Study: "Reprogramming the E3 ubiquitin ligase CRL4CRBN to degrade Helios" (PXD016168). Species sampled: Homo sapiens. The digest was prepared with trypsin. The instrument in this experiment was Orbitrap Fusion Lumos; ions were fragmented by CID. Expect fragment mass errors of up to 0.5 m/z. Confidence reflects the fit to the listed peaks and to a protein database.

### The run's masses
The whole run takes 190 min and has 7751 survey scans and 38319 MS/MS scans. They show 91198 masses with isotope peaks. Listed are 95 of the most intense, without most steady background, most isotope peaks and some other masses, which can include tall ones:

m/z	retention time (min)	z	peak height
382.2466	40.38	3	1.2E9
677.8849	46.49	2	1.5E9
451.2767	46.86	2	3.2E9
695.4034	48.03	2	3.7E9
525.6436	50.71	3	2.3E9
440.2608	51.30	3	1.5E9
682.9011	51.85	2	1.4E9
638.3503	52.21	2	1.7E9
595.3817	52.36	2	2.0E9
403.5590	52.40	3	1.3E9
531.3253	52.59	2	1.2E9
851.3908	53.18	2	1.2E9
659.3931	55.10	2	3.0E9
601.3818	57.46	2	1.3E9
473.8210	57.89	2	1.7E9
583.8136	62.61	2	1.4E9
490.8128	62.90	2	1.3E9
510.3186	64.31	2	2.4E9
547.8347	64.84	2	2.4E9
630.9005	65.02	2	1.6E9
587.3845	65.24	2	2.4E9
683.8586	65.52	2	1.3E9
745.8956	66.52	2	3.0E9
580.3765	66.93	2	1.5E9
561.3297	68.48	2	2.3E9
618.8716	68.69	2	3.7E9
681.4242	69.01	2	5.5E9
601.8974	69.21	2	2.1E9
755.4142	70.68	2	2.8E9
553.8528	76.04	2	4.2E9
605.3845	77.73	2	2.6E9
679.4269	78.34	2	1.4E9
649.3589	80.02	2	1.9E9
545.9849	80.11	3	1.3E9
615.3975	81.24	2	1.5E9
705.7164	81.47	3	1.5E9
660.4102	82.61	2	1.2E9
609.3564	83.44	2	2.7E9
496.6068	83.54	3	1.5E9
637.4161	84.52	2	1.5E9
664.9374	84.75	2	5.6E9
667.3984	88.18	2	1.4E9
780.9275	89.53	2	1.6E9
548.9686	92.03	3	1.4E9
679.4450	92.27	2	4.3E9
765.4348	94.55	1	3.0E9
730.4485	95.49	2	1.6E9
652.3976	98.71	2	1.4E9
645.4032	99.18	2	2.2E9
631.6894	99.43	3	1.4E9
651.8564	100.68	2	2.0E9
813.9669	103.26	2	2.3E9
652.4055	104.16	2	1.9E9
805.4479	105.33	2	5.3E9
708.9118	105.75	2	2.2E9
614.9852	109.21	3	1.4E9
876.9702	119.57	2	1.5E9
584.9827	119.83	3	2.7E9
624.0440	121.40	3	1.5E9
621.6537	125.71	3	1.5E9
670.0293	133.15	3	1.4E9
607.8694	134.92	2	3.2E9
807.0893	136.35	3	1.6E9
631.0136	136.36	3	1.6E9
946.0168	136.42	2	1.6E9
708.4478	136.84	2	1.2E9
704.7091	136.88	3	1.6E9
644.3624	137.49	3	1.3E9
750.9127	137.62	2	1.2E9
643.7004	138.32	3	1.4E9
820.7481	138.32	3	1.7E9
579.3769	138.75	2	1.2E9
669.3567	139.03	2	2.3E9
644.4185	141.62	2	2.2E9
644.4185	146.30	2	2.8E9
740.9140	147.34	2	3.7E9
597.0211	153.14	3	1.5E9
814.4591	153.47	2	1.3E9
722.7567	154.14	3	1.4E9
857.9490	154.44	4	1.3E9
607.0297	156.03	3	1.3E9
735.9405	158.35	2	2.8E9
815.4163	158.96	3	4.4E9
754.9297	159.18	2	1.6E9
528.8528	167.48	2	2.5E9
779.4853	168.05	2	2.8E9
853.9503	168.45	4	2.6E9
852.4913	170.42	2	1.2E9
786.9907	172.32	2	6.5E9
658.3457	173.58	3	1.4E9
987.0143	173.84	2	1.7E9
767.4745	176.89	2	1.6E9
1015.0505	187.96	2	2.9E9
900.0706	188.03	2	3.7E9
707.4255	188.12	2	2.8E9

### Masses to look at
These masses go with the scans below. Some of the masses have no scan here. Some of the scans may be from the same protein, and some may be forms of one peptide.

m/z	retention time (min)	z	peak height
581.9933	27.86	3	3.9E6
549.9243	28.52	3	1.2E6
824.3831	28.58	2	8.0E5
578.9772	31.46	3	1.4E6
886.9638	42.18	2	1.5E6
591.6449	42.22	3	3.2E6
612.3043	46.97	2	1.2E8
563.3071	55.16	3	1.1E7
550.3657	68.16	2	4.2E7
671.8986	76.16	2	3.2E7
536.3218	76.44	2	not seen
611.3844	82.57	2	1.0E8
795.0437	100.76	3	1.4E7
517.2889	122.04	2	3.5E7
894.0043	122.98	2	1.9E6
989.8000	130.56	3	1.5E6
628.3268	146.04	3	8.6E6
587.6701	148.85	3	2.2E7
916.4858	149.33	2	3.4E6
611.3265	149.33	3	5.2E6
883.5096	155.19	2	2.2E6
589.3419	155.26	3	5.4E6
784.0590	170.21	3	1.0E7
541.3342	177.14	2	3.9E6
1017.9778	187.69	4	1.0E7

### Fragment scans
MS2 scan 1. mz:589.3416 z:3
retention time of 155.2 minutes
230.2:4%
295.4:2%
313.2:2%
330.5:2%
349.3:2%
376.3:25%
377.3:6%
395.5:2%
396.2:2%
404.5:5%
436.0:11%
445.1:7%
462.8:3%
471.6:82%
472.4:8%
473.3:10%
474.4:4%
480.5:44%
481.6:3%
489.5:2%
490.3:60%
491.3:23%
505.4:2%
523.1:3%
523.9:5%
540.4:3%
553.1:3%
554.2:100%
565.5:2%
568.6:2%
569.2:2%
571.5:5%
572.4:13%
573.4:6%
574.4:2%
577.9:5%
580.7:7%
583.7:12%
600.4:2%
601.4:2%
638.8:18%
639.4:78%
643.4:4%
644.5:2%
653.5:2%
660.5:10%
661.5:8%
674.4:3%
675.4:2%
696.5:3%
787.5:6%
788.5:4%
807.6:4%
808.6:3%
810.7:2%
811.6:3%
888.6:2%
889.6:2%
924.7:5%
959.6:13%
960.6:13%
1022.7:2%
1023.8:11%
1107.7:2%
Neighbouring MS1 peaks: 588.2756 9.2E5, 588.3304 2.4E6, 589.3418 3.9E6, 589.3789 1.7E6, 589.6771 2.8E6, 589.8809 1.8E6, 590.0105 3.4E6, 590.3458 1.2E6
Candidate: [+229.1629]-ESDIITAFAVNK[+229.1629]
P(correct): 99%
Next best: nothing close
Marked peaks:
y1: 376.3
y1 isotope: 377.3
b6-H2O++: 436.0
b7-H2O++: 471.6
y2-NH3: 473.3
y2-NH3 isotope: 474.4
b7++: 480.5
y2: 490.3
y2 isotope: 491.3
b8++: 554.2
y3-H2O: 571.5
y3-NH3: 572.4
y3-NH3 isotope: 573.4
precursor-H2O+++: 583.7
b10++: 638.8
y4-NH3: 643.4
y4: 660.5
b4: 674.4
b4 isotope: 675.4
b5: 787.5
y5: 807.6
b6: 888.6
b7: 959.6

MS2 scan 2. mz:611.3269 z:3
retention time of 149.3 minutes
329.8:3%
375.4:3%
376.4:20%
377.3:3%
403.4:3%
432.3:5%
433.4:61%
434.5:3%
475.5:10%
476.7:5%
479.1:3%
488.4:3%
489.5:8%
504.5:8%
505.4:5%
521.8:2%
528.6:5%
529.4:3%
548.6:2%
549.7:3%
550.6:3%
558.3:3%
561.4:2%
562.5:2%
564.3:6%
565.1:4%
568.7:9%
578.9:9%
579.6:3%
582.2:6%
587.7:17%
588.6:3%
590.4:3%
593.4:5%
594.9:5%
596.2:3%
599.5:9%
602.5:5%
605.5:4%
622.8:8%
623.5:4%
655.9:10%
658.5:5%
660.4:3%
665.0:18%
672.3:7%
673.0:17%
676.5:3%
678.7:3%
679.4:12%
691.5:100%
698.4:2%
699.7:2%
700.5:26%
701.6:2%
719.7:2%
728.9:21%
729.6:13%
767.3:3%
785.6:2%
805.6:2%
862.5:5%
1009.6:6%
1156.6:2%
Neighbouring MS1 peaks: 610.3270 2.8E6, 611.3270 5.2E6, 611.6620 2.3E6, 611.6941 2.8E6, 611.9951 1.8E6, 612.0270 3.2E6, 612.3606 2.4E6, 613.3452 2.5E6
Candidate: [+229.1629]-FSPDGEFFATAGK[+229.1629]
P(correct): 99%
Next best: nothing close
Marked peaks:
y1: 376.4
y2: 433.4
y2 isotope: 434.5
y3: 504.5
y8++: 550.6
b3: 561.4
b8++ or y9++: 578.9
b10-H2O++: 655.9
b10++: 665.0
b11-H2O++: 691.5
b11++: 700.5
b12++ or y12++: 728.9
b6: 862.5
b7: 1009.6

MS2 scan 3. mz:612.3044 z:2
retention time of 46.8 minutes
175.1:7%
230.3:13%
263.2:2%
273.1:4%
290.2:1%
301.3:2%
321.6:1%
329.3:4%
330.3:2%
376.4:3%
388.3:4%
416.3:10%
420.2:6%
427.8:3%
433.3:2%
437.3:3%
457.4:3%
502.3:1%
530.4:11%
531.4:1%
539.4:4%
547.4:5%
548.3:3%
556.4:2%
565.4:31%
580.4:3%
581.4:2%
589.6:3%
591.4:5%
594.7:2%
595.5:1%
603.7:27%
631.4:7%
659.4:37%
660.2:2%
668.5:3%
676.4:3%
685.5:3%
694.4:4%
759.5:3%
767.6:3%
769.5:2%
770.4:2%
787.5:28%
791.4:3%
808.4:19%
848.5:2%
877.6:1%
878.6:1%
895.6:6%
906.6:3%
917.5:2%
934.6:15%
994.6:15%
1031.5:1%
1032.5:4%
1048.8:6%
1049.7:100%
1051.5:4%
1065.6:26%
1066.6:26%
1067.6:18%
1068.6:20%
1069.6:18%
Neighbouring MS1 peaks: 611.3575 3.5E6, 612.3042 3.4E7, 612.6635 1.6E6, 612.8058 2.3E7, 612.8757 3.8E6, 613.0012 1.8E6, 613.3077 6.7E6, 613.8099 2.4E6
Candidate: [+229.1629]-WNEQFDR
P(correct): 99%
Next best: nothing close
Marked peaks:
y1: 175.1
y2-NH3: 273.1
a1: 388.3
b1: 416.3
y3-NH3: 420.2
y3: 437.3
b2: 530.4
b2 isotope: 531.4
y4-H2O: 547.4
y4: 565.4
precursor-H2O++: 603.7
a3: 631.4
b3: 659.4
b3 isotope: 660.2
y5-H2O: 676.4
y5: 694.4
a4: 759.5
b4: 787.5
y6-NH3: 791.4
y6: 808.4
a5: 906.6
b5: 934.6
b6-H2O: 1031.5
b6-NH3: 1032.5
b6: 1049.7

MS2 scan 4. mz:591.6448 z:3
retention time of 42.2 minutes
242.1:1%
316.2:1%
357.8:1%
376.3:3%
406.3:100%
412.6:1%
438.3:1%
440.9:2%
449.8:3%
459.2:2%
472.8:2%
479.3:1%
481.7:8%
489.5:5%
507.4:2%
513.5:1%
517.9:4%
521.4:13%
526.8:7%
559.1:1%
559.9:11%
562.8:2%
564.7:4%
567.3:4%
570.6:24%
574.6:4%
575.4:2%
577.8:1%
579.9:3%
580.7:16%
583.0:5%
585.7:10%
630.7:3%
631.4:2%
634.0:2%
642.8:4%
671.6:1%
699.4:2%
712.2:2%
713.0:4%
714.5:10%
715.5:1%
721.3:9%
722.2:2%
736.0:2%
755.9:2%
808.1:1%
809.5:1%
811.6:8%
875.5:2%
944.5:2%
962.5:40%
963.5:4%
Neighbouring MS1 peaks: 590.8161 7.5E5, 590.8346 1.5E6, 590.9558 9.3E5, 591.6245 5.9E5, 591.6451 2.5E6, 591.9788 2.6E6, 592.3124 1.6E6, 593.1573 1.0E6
Candidate: [+229.1629]-C[+57.0215]C[+57.0215]GNPGSPPGALK[+229.1629]
P(correct): 99%
Next best: nothing close
Marked peaks:
y1: 376.3
y6++: 406.3
y7-H2O++: 440.9
y7++: 449.8
b7-H2O++: 472.8
b7++: 481.7
y2: 489.5
y9-H2O++: 517.9
b8-H2O++: 521.4
y9++: 526.8
precursor-H2O+++: 585.7
b11++: 642.8
b12++: 699.4
y5: 714.5
y5 isotope: 715.5
b4: 721.3
b4 isotope: 722.2
y6: 811.6
b7: 962.5
b7 isotope: 963.5

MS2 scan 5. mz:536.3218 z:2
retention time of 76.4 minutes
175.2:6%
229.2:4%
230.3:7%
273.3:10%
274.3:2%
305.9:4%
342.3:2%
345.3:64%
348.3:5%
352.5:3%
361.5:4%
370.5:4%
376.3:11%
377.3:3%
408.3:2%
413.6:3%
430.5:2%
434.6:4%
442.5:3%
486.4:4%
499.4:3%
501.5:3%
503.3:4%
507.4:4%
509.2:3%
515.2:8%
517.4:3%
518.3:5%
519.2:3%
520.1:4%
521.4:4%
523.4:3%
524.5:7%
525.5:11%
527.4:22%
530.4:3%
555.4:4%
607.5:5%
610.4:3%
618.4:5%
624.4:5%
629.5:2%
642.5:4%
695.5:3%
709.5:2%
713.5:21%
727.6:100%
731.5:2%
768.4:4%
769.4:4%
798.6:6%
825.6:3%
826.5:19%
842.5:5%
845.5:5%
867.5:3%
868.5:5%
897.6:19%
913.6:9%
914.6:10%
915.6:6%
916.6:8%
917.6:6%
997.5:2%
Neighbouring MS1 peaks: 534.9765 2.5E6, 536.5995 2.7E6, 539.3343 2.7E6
Candidate: [+229.1629]-DPLSALAR
P(correct): 99%
Next best: nothing close
Marked peaks:
y1: 175.2
y2-NH3: 229.2
y3-NH3: 342.3
b1: 345.3
y5-H2O: 499.4
y5: 517.4
b3: 555.4
b4-H2O: 624.4
b4: 642.5
b5-H2O: 695.5
y7-H2O: 709.5
b5: 713.5
y7: 727.6
b6: 826.5
b7: 897.6

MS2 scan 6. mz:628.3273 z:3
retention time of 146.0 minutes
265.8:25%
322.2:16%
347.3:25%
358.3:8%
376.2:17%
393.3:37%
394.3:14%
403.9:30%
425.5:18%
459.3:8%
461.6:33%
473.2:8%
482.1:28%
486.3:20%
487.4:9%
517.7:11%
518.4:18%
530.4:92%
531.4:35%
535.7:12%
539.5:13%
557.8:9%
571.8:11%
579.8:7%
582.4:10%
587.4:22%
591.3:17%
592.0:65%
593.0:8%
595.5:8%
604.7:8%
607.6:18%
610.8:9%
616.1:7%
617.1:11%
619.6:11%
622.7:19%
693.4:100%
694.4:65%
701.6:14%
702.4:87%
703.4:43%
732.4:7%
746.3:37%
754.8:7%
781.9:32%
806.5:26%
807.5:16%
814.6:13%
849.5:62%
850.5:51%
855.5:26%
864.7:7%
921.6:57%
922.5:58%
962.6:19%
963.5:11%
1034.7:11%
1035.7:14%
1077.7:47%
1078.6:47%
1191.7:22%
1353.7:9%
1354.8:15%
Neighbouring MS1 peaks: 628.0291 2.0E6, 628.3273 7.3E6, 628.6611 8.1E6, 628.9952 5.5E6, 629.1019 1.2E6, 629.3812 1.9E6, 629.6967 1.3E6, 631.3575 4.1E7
Candidate: [+229.1629]-QQTDFLDIYHAFR
P(correct): 99%
Next best: nothing close
Marked peaks:
y4++: 265.8
y2: 322.2
y5++: 347.3
b1: 358.3
y3-NH3: 376.2
y3: 393.3
y3 isotope: 394.3
y6++: 403.9
b5++: 425.5
y7++: 461.6
b6++: 482.1
b2: 486.3
y8++: 517.7
y4: 530.4
y4 isotope: 531.4
b7++: 539.5
y9-H2O++: 582.4
b3: 587.4
y9++: 591.3
precursor-H2O+++: 622.7
y5: 693.4
b4: 702.4
b4 isotope: 703.4
b10++: 746.3
y6: 806.5
y6 isotope: 807.5
b5: 849.5
y7: 921.6
b6: 962.6
b6 isotope: 963.5
y8: 1034.7
b7: 1077.7
b9: 1353.7

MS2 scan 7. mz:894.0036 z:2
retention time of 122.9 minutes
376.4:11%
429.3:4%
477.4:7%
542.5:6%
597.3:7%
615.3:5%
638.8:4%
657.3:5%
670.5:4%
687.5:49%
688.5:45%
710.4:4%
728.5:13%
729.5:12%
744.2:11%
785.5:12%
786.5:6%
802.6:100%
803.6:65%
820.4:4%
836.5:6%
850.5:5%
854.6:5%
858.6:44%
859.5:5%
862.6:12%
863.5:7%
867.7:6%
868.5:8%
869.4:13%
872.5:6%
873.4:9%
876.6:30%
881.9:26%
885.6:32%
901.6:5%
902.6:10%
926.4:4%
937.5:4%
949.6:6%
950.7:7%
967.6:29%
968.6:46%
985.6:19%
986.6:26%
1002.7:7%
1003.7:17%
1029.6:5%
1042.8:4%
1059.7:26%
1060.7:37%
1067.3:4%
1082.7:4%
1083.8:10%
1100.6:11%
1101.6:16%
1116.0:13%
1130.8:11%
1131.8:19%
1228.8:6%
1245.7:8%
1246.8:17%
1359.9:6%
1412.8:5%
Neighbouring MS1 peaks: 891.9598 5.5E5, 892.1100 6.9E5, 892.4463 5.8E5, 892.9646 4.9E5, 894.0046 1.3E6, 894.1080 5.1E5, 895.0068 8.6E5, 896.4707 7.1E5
Candidate: ISEVLDAGTVDPLTK[+229.1629]
P(correct): 99%
Next best: nothing close
Marked peaks:
y1: 376.4
b4: 429.3
y2: 477.4
b5: 542.5
b6: 657.3
y4-NH3: 670.5
y4: 687.5
b7-H2O: 710.4
b7: 728.5
b8 or y5-NH3: 785.5
y5: 802.6
y5 isotope: 803.6
a9: 858.6
b9-H2O: 868.5
y6: 901.6
b10-H2O: 967.6
b10: 985.6
y7: 1002.7
y8: 1059.7
b11-H2O: 1082.7
b11: 1100.6
y9: 1130.8
y10-NH3: 1228.8
y10: 1245.7

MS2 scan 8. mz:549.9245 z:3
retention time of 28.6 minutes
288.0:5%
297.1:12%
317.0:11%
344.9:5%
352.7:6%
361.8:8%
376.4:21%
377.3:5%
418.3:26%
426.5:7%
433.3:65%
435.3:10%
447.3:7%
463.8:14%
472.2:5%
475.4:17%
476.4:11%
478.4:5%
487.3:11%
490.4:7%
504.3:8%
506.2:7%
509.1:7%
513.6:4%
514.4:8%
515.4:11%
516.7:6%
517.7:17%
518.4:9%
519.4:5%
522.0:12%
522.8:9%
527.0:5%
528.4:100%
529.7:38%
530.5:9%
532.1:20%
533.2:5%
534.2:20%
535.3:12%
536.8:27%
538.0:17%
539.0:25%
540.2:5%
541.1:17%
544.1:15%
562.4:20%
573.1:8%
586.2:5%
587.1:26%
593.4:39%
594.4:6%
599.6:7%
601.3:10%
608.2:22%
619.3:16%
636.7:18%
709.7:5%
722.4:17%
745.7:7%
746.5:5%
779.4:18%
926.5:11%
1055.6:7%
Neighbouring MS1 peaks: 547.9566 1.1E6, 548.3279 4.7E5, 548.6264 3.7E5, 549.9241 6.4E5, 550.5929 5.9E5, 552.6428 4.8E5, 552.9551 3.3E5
Candidate: [+229.1629]-PYEC[+57.0215]M[+15.9949]EC[+57.0215]GK[+229.1629]
P(correct): 99%
Next best: nothing close
Marked peaks:
y4++: 361.8
y1: 376.4
y1 isotope: 377.3
y2: 433.3
y5++: 435.3
b5++: 463.8
b2: 490.4
y6-H2O++: 506.2
y6++: 515.4
b6++: 528.4
precursor-H2O+++: 544.1
y3: 593.4
y3 isotope: 594.4
b3-H2O: 601.3
b7++: 608.2
b3: 619.3
b8++: 636.7
y4: 722.4
b4: 779.4
b5: 926.5
b6: 1055.6

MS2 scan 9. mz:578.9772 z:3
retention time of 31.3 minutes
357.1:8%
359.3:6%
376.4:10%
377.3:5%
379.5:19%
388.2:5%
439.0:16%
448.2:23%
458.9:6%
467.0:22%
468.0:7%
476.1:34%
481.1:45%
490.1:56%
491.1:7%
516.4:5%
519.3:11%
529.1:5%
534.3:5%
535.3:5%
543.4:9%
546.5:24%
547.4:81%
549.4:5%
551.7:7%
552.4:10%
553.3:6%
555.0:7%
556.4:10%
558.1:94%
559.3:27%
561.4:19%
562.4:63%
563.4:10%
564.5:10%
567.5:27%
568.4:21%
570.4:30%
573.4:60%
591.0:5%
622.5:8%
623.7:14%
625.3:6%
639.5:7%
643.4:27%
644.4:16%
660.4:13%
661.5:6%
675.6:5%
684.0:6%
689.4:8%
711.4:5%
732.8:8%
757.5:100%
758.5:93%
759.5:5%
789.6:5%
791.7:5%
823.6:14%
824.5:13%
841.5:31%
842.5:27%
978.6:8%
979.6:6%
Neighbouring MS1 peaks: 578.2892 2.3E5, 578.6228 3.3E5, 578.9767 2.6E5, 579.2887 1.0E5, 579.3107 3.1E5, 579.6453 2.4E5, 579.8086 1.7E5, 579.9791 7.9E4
Candidate: [+229.1629]-SAPASPTHPGLMSPR
P(correct): 99%
Next best: nothing close
Marked peaks:
y3: 359.3
y7++: 379.5
b2: 388.2
y8++: 448.2
b8-H2O++: 481.1
y4 or b8++: 490.1
b4: 556.4
b10-H2O++: 558.1
precursor-H2O+++: 573.4
b11++: 623.7
b5: 643.4
y6: 660.4
y6 isotope: 661.5
b12++: 689.4
b13++: 732.8
y7: 757.5
b7: 841.5
b8: 978.6
b8 isotope: 979.6

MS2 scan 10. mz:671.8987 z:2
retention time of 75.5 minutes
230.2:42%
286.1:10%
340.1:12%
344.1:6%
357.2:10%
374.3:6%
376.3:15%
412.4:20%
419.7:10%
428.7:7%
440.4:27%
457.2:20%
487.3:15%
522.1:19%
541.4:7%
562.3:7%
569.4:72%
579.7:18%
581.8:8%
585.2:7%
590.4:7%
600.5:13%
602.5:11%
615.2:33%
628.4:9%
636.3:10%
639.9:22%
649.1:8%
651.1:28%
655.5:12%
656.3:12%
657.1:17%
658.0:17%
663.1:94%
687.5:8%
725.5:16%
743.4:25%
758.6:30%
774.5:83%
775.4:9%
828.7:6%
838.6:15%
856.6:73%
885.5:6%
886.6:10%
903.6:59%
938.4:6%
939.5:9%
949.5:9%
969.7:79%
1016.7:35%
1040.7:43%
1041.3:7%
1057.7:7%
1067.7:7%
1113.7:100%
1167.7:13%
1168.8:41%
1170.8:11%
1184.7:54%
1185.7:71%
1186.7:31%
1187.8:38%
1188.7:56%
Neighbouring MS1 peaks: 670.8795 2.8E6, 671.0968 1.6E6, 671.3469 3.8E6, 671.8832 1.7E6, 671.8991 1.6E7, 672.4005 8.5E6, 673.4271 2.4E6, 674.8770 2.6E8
Candidate: [+229.1629]-PIESSILAQR
P(correct): 99%
Next best: nothing close
Marked peaks:
y3-NH3: 357.2
y3: 374.3
a2: 412.4
b2: 440.4
y4: 487.3
a3: 541.4
b3: 569.4
y5: 600.5
a4: 628.4
b4: 656.3
precursor-H2O++: 663.1
y6: 687.5
b5-H2O: 725.5
b5: 743.4
y7: 774.5
y7 isotope: 775.4
a6: 828.7
b6-H2O: 838.6
b6: 856.6
y8-H2O: 885.5
y8-NH3: 886.6
y8: 903.6
b7: 969.7
y9: 1016.7
b8: 1040.7
b9: 1168.8

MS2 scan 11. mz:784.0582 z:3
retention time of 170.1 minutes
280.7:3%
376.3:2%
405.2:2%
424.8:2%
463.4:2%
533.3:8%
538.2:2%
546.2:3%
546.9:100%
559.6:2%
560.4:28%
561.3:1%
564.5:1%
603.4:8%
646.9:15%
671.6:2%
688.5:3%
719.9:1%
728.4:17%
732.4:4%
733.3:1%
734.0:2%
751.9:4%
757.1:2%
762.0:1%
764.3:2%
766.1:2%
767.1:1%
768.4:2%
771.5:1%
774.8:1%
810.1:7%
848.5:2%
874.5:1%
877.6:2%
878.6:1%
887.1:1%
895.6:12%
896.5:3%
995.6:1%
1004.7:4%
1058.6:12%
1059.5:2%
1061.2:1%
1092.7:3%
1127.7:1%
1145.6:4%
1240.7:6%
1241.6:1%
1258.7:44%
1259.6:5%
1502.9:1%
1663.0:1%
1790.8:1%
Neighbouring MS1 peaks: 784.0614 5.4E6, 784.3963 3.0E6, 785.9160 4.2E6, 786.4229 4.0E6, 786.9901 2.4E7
Candidate: TQLPYEYYSLPFC[+57.0215]QPSK[+229.1629]
P(correct): 99%
Next best: nothing close
Marked peaks:
y3++: 280.7
y1: 376.3
y5++: 424.8
y2: 463.4
y7++: 546.9
y3: 560.4
y3 isotope: 561.3
b5 or y8++: 603.4
y9++: 646.9
y4-NH3: 671.6
y4: 688.5
y10++: 728.4
b6: 732.4
b6 isotope: 733.3
b12++: 751.9
y11++: 810.1
y5: 848.5
b7: 895.6
b7 isotope: 896.5
y6: 995.6
y14++: 1004.7
b8: 1058.6
b8 isotope: 1059.5
y7: 1092.7
b9: 1145.6
b10-H2O: 1240.7
b10: 1258.7
b10 isotope: 1259.6
b12: 1502.9

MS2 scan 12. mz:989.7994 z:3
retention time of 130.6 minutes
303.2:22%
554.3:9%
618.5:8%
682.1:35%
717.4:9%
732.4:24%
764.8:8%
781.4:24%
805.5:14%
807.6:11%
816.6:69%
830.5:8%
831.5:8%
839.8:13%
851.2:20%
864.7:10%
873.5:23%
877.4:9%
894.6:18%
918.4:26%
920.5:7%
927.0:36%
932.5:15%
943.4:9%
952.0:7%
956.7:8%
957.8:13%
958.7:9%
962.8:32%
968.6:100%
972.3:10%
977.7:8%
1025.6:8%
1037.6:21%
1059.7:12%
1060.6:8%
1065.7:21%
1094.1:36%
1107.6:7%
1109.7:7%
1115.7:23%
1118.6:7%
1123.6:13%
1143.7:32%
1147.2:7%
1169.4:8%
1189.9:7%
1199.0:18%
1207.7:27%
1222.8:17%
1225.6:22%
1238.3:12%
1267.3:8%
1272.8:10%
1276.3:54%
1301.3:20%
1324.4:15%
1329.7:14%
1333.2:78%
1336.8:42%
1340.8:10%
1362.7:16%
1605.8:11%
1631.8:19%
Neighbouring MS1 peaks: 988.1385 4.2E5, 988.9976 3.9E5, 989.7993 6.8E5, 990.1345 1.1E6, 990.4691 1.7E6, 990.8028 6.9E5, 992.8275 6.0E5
Candidate: [+42.0106]-M[+15.9949]NLHQVLTGAVNPGDHC[+57.0215]FSVGSIGDQR
P(correct): 99%
Next best: nothing close
Marked peaks:
y2: 303.2
b4: 554.3
y12++: 682.1
b13++: 717.4
y7: 732.4
b6: 781.4
y23+++: 805.5
y15-H2O++: 807.6
y15++: 816.6
y24+++ or b24+++: 851.2
y16++: 873.5
b7: 894.6
y9: 918.4
y26+++: 927.0
b17++: 952.0
b18++: 1025.6
y20++: 1037.6
y10: 1065.7
y21++: 1094.1
b20-H2O++: 1109.7
b20++: 1118.6
b10: 1123.6
y22++: 1143.7
b21++: 1147.2
y23++: 1207.7
b11: 1222.8
y11: 1225.6
b23-H2O++: 1238.3
y24++: 1276.3
b25-H2O++ or y25-NH3++: 1324.4
b12: 1336.8
y12: 1362.7
b15: 1605.8
y15: 1631.8

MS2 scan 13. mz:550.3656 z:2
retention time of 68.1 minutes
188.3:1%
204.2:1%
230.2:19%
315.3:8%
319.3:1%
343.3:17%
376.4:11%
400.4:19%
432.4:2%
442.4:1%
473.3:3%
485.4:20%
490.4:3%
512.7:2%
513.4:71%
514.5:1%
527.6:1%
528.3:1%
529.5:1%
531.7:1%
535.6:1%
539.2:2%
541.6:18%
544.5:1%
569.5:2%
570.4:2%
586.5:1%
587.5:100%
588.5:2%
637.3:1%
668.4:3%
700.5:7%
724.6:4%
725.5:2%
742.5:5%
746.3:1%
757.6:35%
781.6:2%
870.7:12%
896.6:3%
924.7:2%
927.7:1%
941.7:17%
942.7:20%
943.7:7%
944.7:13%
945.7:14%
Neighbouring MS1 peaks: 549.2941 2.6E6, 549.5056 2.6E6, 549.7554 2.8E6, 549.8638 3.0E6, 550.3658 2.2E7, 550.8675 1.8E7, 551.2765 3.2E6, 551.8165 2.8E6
Candidate: [+229.1629]-IGLPGGK[+229.1629]
P(correct): 40%
Next best: [+229.1629]-LGLPGGK[+229.1629] [40%]
Leucine and isoleucine cannot be told apart here.
Marked peaks (best match):
a1: 315.3
b1: 343.3
y1: 376.4
b2: 400.4
y3-NH3: 473.3
a3: 485.4
y3: 490.4
b3: 513.4
b3 isotope: 514.5
precursor-H2O++: 541.6
y4: 587.5
y4 isotope: 588.5
y5: 700.5
b6: 724.6
b6 isotope: 725.5
y6: 757.6

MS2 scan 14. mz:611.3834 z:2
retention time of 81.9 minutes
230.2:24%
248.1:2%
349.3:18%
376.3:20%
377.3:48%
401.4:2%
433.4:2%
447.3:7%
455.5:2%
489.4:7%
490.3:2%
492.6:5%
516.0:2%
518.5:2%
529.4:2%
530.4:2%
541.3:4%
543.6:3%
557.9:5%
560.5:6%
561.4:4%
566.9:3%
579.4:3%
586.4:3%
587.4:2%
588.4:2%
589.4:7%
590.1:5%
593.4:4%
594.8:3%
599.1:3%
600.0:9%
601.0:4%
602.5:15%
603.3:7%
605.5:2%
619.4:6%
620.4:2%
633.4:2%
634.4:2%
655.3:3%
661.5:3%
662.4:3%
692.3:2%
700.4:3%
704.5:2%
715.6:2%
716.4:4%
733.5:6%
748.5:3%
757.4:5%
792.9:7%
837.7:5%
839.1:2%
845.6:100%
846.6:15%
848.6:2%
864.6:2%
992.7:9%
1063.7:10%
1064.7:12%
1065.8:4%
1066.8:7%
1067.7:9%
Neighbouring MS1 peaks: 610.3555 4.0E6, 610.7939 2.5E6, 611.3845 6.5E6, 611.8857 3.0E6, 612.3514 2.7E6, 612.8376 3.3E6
Candidate: [+229.1629]-FPSTAIK[+229.1629]
P(correct): 99%
Next best: nothing close
Marked peaks:
a1: 349.3
y1: 376.3
b1: 377.3
y2: 489.4
y2 isotope: 490.3
y3: 560.5
b3: 561.4
precursor-H2O++: 602.5
a4: 634.4
y4: 661.5
b4: 662.4
b5: 733.5
y5: 748.5
y6: 845.6
b6: 846.6

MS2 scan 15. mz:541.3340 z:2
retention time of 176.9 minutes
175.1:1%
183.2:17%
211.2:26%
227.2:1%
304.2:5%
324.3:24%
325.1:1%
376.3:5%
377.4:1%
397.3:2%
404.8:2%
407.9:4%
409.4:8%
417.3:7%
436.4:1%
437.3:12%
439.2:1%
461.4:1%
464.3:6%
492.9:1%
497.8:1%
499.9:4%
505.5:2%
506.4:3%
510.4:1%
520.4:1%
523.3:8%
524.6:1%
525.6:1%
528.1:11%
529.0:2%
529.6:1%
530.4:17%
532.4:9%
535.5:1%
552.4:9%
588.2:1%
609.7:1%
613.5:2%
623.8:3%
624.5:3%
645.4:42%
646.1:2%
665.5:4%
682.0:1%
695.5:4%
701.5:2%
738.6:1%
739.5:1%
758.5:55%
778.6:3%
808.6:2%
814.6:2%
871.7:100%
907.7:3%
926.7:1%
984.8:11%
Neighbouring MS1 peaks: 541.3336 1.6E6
Candidate: unidentified

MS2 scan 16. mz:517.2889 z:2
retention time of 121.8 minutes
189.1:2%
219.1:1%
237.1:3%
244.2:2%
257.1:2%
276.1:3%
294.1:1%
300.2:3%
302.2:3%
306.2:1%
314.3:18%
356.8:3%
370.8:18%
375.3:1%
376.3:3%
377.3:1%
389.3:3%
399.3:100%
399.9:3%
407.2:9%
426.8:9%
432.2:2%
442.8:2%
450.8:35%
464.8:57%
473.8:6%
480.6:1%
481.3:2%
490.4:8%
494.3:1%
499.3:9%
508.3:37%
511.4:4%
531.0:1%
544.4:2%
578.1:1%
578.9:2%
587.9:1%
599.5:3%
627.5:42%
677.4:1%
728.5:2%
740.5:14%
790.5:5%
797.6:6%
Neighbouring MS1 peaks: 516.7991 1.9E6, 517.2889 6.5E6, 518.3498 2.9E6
Candidate: [+229.1629]-LFHLGMS
P(correct): 99%
Next best: nothing close
Marked peaks:
y2: 237.1
y3-H2O: 276.1
y3: 294.1
b4++: 370.8
y4-H2O: 389.3
b5++: 399.3
y4: 407.2
b6++: 464.8
b2: 490.4
precursor-H2O++: 508.3
a3: 599.5
b3: 627.5
b4: 740.5
b5: 797.6

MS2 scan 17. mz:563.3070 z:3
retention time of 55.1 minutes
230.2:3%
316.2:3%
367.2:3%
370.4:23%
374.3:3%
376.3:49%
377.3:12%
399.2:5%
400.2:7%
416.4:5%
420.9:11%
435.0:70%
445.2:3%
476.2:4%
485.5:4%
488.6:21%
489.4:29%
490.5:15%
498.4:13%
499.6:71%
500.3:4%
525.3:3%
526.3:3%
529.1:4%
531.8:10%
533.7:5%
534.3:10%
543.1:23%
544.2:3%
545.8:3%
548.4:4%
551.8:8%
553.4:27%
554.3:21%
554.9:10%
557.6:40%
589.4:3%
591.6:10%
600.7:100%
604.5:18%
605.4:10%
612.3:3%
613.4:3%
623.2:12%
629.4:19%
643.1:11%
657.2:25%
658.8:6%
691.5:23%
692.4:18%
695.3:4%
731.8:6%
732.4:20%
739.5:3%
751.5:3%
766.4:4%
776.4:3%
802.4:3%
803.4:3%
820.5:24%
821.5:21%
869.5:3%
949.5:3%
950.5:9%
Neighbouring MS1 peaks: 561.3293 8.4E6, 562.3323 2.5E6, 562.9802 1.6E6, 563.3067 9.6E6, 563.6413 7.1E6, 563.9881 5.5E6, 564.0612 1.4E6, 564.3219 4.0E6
Candidate: [+229.1629]-SVHWEESDIK[+229.1629]
P(correct): 99%
Next best: nothing close
Marked peaks:
b4++: 370.4
y1: 376.3
y1 isotope: 377.3
b2: 416.4
b5++: 435.0
y2: 489.4
b6++: 499.6
a3: 525.3
b7++: 543.1
b3: 553.4
precursor-H2O+++: 557.6
b8++: 600.7
y3: 604.5
b9++: 657.2
y4: 691.5
b4: 739.5
y5: 820.5
y6: 949.5

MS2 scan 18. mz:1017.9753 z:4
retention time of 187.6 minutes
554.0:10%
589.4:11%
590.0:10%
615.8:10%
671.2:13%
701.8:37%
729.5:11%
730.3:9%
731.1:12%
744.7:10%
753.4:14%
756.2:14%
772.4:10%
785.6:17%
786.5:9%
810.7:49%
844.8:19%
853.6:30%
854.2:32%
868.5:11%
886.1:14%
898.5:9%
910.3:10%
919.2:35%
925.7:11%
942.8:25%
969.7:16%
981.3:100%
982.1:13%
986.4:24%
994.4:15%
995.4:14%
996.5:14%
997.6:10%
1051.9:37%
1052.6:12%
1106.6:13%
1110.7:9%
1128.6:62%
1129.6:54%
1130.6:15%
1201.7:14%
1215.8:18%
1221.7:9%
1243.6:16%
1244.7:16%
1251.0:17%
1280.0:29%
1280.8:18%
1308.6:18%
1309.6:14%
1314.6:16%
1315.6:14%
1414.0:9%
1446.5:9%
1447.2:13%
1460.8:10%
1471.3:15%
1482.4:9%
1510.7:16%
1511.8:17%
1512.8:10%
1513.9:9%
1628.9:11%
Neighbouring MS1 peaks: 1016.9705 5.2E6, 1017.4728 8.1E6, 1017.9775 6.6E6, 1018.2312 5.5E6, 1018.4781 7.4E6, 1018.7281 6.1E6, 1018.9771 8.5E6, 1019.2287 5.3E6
Candidate: [+229.1629]-ITAAQALAHAYFAQ[+0.9840]YHDPDDEPVADPYDQSFESR
P(correct): 85%
Next best: nothing close
Marked peaks:
b9++: 554.0
b10++: 589.4
b11++: 671.2
b17+++: 701.8
b12++: 744.7
y6: 753.4
b6: 785.6
b6 isotope: 786.5
b14++: 844.8
b21+++: 854.2
y7: 868.5
b7: 898.5
b23+++: 919.2
b8: 969.7
b25+++: 981.3
b17++ or y27-H2O+++: 1051.9
y9: 1128.6
y9 isotope: 1129.6
b20++: 1215.8
y10: 1243.6
y11: 1314.6
y11 isotope: 1315.6
b24++: 1414.0
b25++: 1471.3
y25++: 1482.4
y13: 1510.7

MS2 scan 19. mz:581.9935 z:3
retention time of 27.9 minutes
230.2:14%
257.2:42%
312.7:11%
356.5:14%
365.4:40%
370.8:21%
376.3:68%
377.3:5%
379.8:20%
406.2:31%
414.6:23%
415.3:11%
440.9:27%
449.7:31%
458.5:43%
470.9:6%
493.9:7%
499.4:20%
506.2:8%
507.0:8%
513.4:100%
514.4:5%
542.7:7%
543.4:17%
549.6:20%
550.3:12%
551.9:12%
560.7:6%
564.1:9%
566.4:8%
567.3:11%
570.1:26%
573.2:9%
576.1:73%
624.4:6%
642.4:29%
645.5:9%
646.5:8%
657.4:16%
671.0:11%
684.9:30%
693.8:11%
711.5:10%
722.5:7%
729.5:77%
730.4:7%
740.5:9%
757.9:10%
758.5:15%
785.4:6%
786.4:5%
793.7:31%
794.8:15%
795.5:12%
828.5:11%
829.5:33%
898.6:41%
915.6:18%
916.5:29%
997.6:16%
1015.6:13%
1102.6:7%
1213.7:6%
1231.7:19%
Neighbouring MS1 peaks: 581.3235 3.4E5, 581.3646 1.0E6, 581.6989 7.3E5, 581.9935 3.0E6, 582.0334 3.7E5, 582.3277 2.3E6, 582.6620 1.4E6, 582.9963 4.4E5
Candidate: [+229.1629]-AIENTASVSEHK[+229.1629]
P(correct): 99%
Next best: nothing close
Marked peaks:
y2++: 257.2
y4++: 365.4
y1: 376.3
y1 isotope: 377.3
b5++: 379.8
b6-H2O++: 406.2
b6++: 415.3
y6++: 458.5
y7++: 493.9
b8-H2O++: 499.4
y2: 513.4
y2 isotope: 514.4
b3: 543.4
b9++: 551.9
precursor-H2O+++: 576.1
y3-H2O: 624.4
y3: 642.4
b4: 657.4
b11++: 684.9
y4-H2O: 711.5
y11++: 722.5
y4: 729.5
y4 isotope: 730.4
b5-H2O: 740.5
b5: 758.5
y5: 828.5
b6: 829.5
b7-H2O or y6-NH3: 898.6
y6: 915.6
b7: 916.5
b8-H2O: 997.6
b8: 1015.6
b9: 1102.6
b10-H2O: 1213.7
b10: 1231.7

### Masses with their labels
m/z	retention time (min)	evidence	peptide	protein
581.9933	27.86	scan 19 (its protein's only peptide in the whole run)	[+229.1629]-AIENTASVSEHK[+229.1629]	FANCD2 (rests on one peptide)
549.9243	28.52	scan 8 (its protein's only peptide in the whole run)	[+229.1629]-PYEC[+57.0215]M[+15.9949]EC[+57.0215]GK[+229.1629]	ZNF264 (or a close relative) (rests on one peptide)
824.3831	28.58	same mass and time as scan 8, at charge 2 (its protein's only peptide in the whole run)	[+229.1629]-PYEC[+57.0215]M[+15.9949]EC[+57.0215]GK[+229.1629]	ZNF264 (or a close relative) (rests on one peptide)
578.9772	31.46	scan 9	[+229.1629]-SAPASPTHPGLMSPR	FOXK1
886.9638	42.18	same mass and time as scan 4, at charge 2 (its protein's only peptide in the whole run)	[+229.1629]-C[+57.0215]C[+57.0215]GNPGSPPGALK[+229.1629]	UHMK1 (rests on one peptide)
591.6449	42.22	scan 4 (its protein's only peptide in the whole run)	[+229.1629]-C[+57.0215]C[+57.0215]GNPGSPPGALK[+229.1629]	UHMK1 (rests on one peptide)
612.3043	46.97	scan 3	[+229.1629]-WNEQFDR	SERPINB8
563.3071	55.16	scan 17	[+229.1629]-SVHWEESDIK[+229.1629]	TM9SF4
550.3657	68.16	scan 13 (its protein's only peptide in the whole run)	[+229.1629]-IGLPGGK[+229.1629] (I or L uncertain)	COL4A2 (or a close relative) (rests on one peptide)
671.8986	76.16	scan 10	[+229.1629]-PIESSILAQR	RPS6KA1
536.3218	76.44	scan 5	[+229.1629]-DPLSALAR	SPECC1L
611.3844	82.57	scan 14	[+229.1629]-FPSTAIK[+229.1629]	FOXK1
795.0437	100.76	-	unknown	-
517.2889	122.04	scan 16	[+229.1629]-LFHLGMS	SQOR
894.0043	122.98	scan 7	ISEVLDAGTVDPLTK[+229.1629]	SERPINB8
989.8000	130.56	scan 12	[+42.0106]-M[+15.9949]NLHQVLTGAVNPGDHC[+57.0215]FSVGSIGDQR	DMXL1
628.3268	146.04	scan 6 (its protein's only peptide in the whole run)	[+229.1629]-QQTDFLDIYHAFR	LETMD1 (rests on one peptide)
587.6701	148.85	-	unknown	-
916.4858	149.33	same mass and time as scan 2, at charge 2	[+229.1629]-FSPDGEFFATAGK[+229.1629]	DMXL1
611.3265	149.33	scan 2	[+229.1629]-FSPDGEFFATAGK[+229.1629]	DMXL1
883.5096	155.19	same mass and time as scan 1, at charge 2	[+229.1629]-ESDIITAFAVNK[+229.1629]	DMXL1
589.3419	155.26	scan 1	[+229.1629]-ESDIITAFAVNK[+229.1629]	DMXL1
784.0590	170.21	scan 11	TQLPYEYYSLPFC[+57.0215]QPSK[+229.1629]	TM9SF4
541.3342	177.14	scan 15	unknown	-
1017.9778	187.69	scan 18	[+229.1629]-ITAAQALAHAYFAQ[+0.9840]YHDPDDEPVADPYDQSFESR	MAPK14

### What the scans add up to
- Scans 1, 2 and 12: 3 peptides of DmX-like protein 1 (DMXL1, Q9Y485). These scans cover residues 1-27, 176-188 and 2639-2650 of its 3027 residues.
- Scans 3 and 7: 2 peptides of Serpin B8 (SERPINB8, P50452). These scans cover residues 144-158 and 171-177 of its 374 residues.
- Scans 9 and 14: 2 peptides of Forkhead box protein K1 (FOXK1, P85037). These scans cover residues 192-198 and 416-430 of its 733 residues.
- Scans 11 and 17: 2 peptides of Transmembrane 9 superfamily member 4 (TM9SF4, Q92544). These scans cover residues 52-68 and 253-262 of its 642 residues.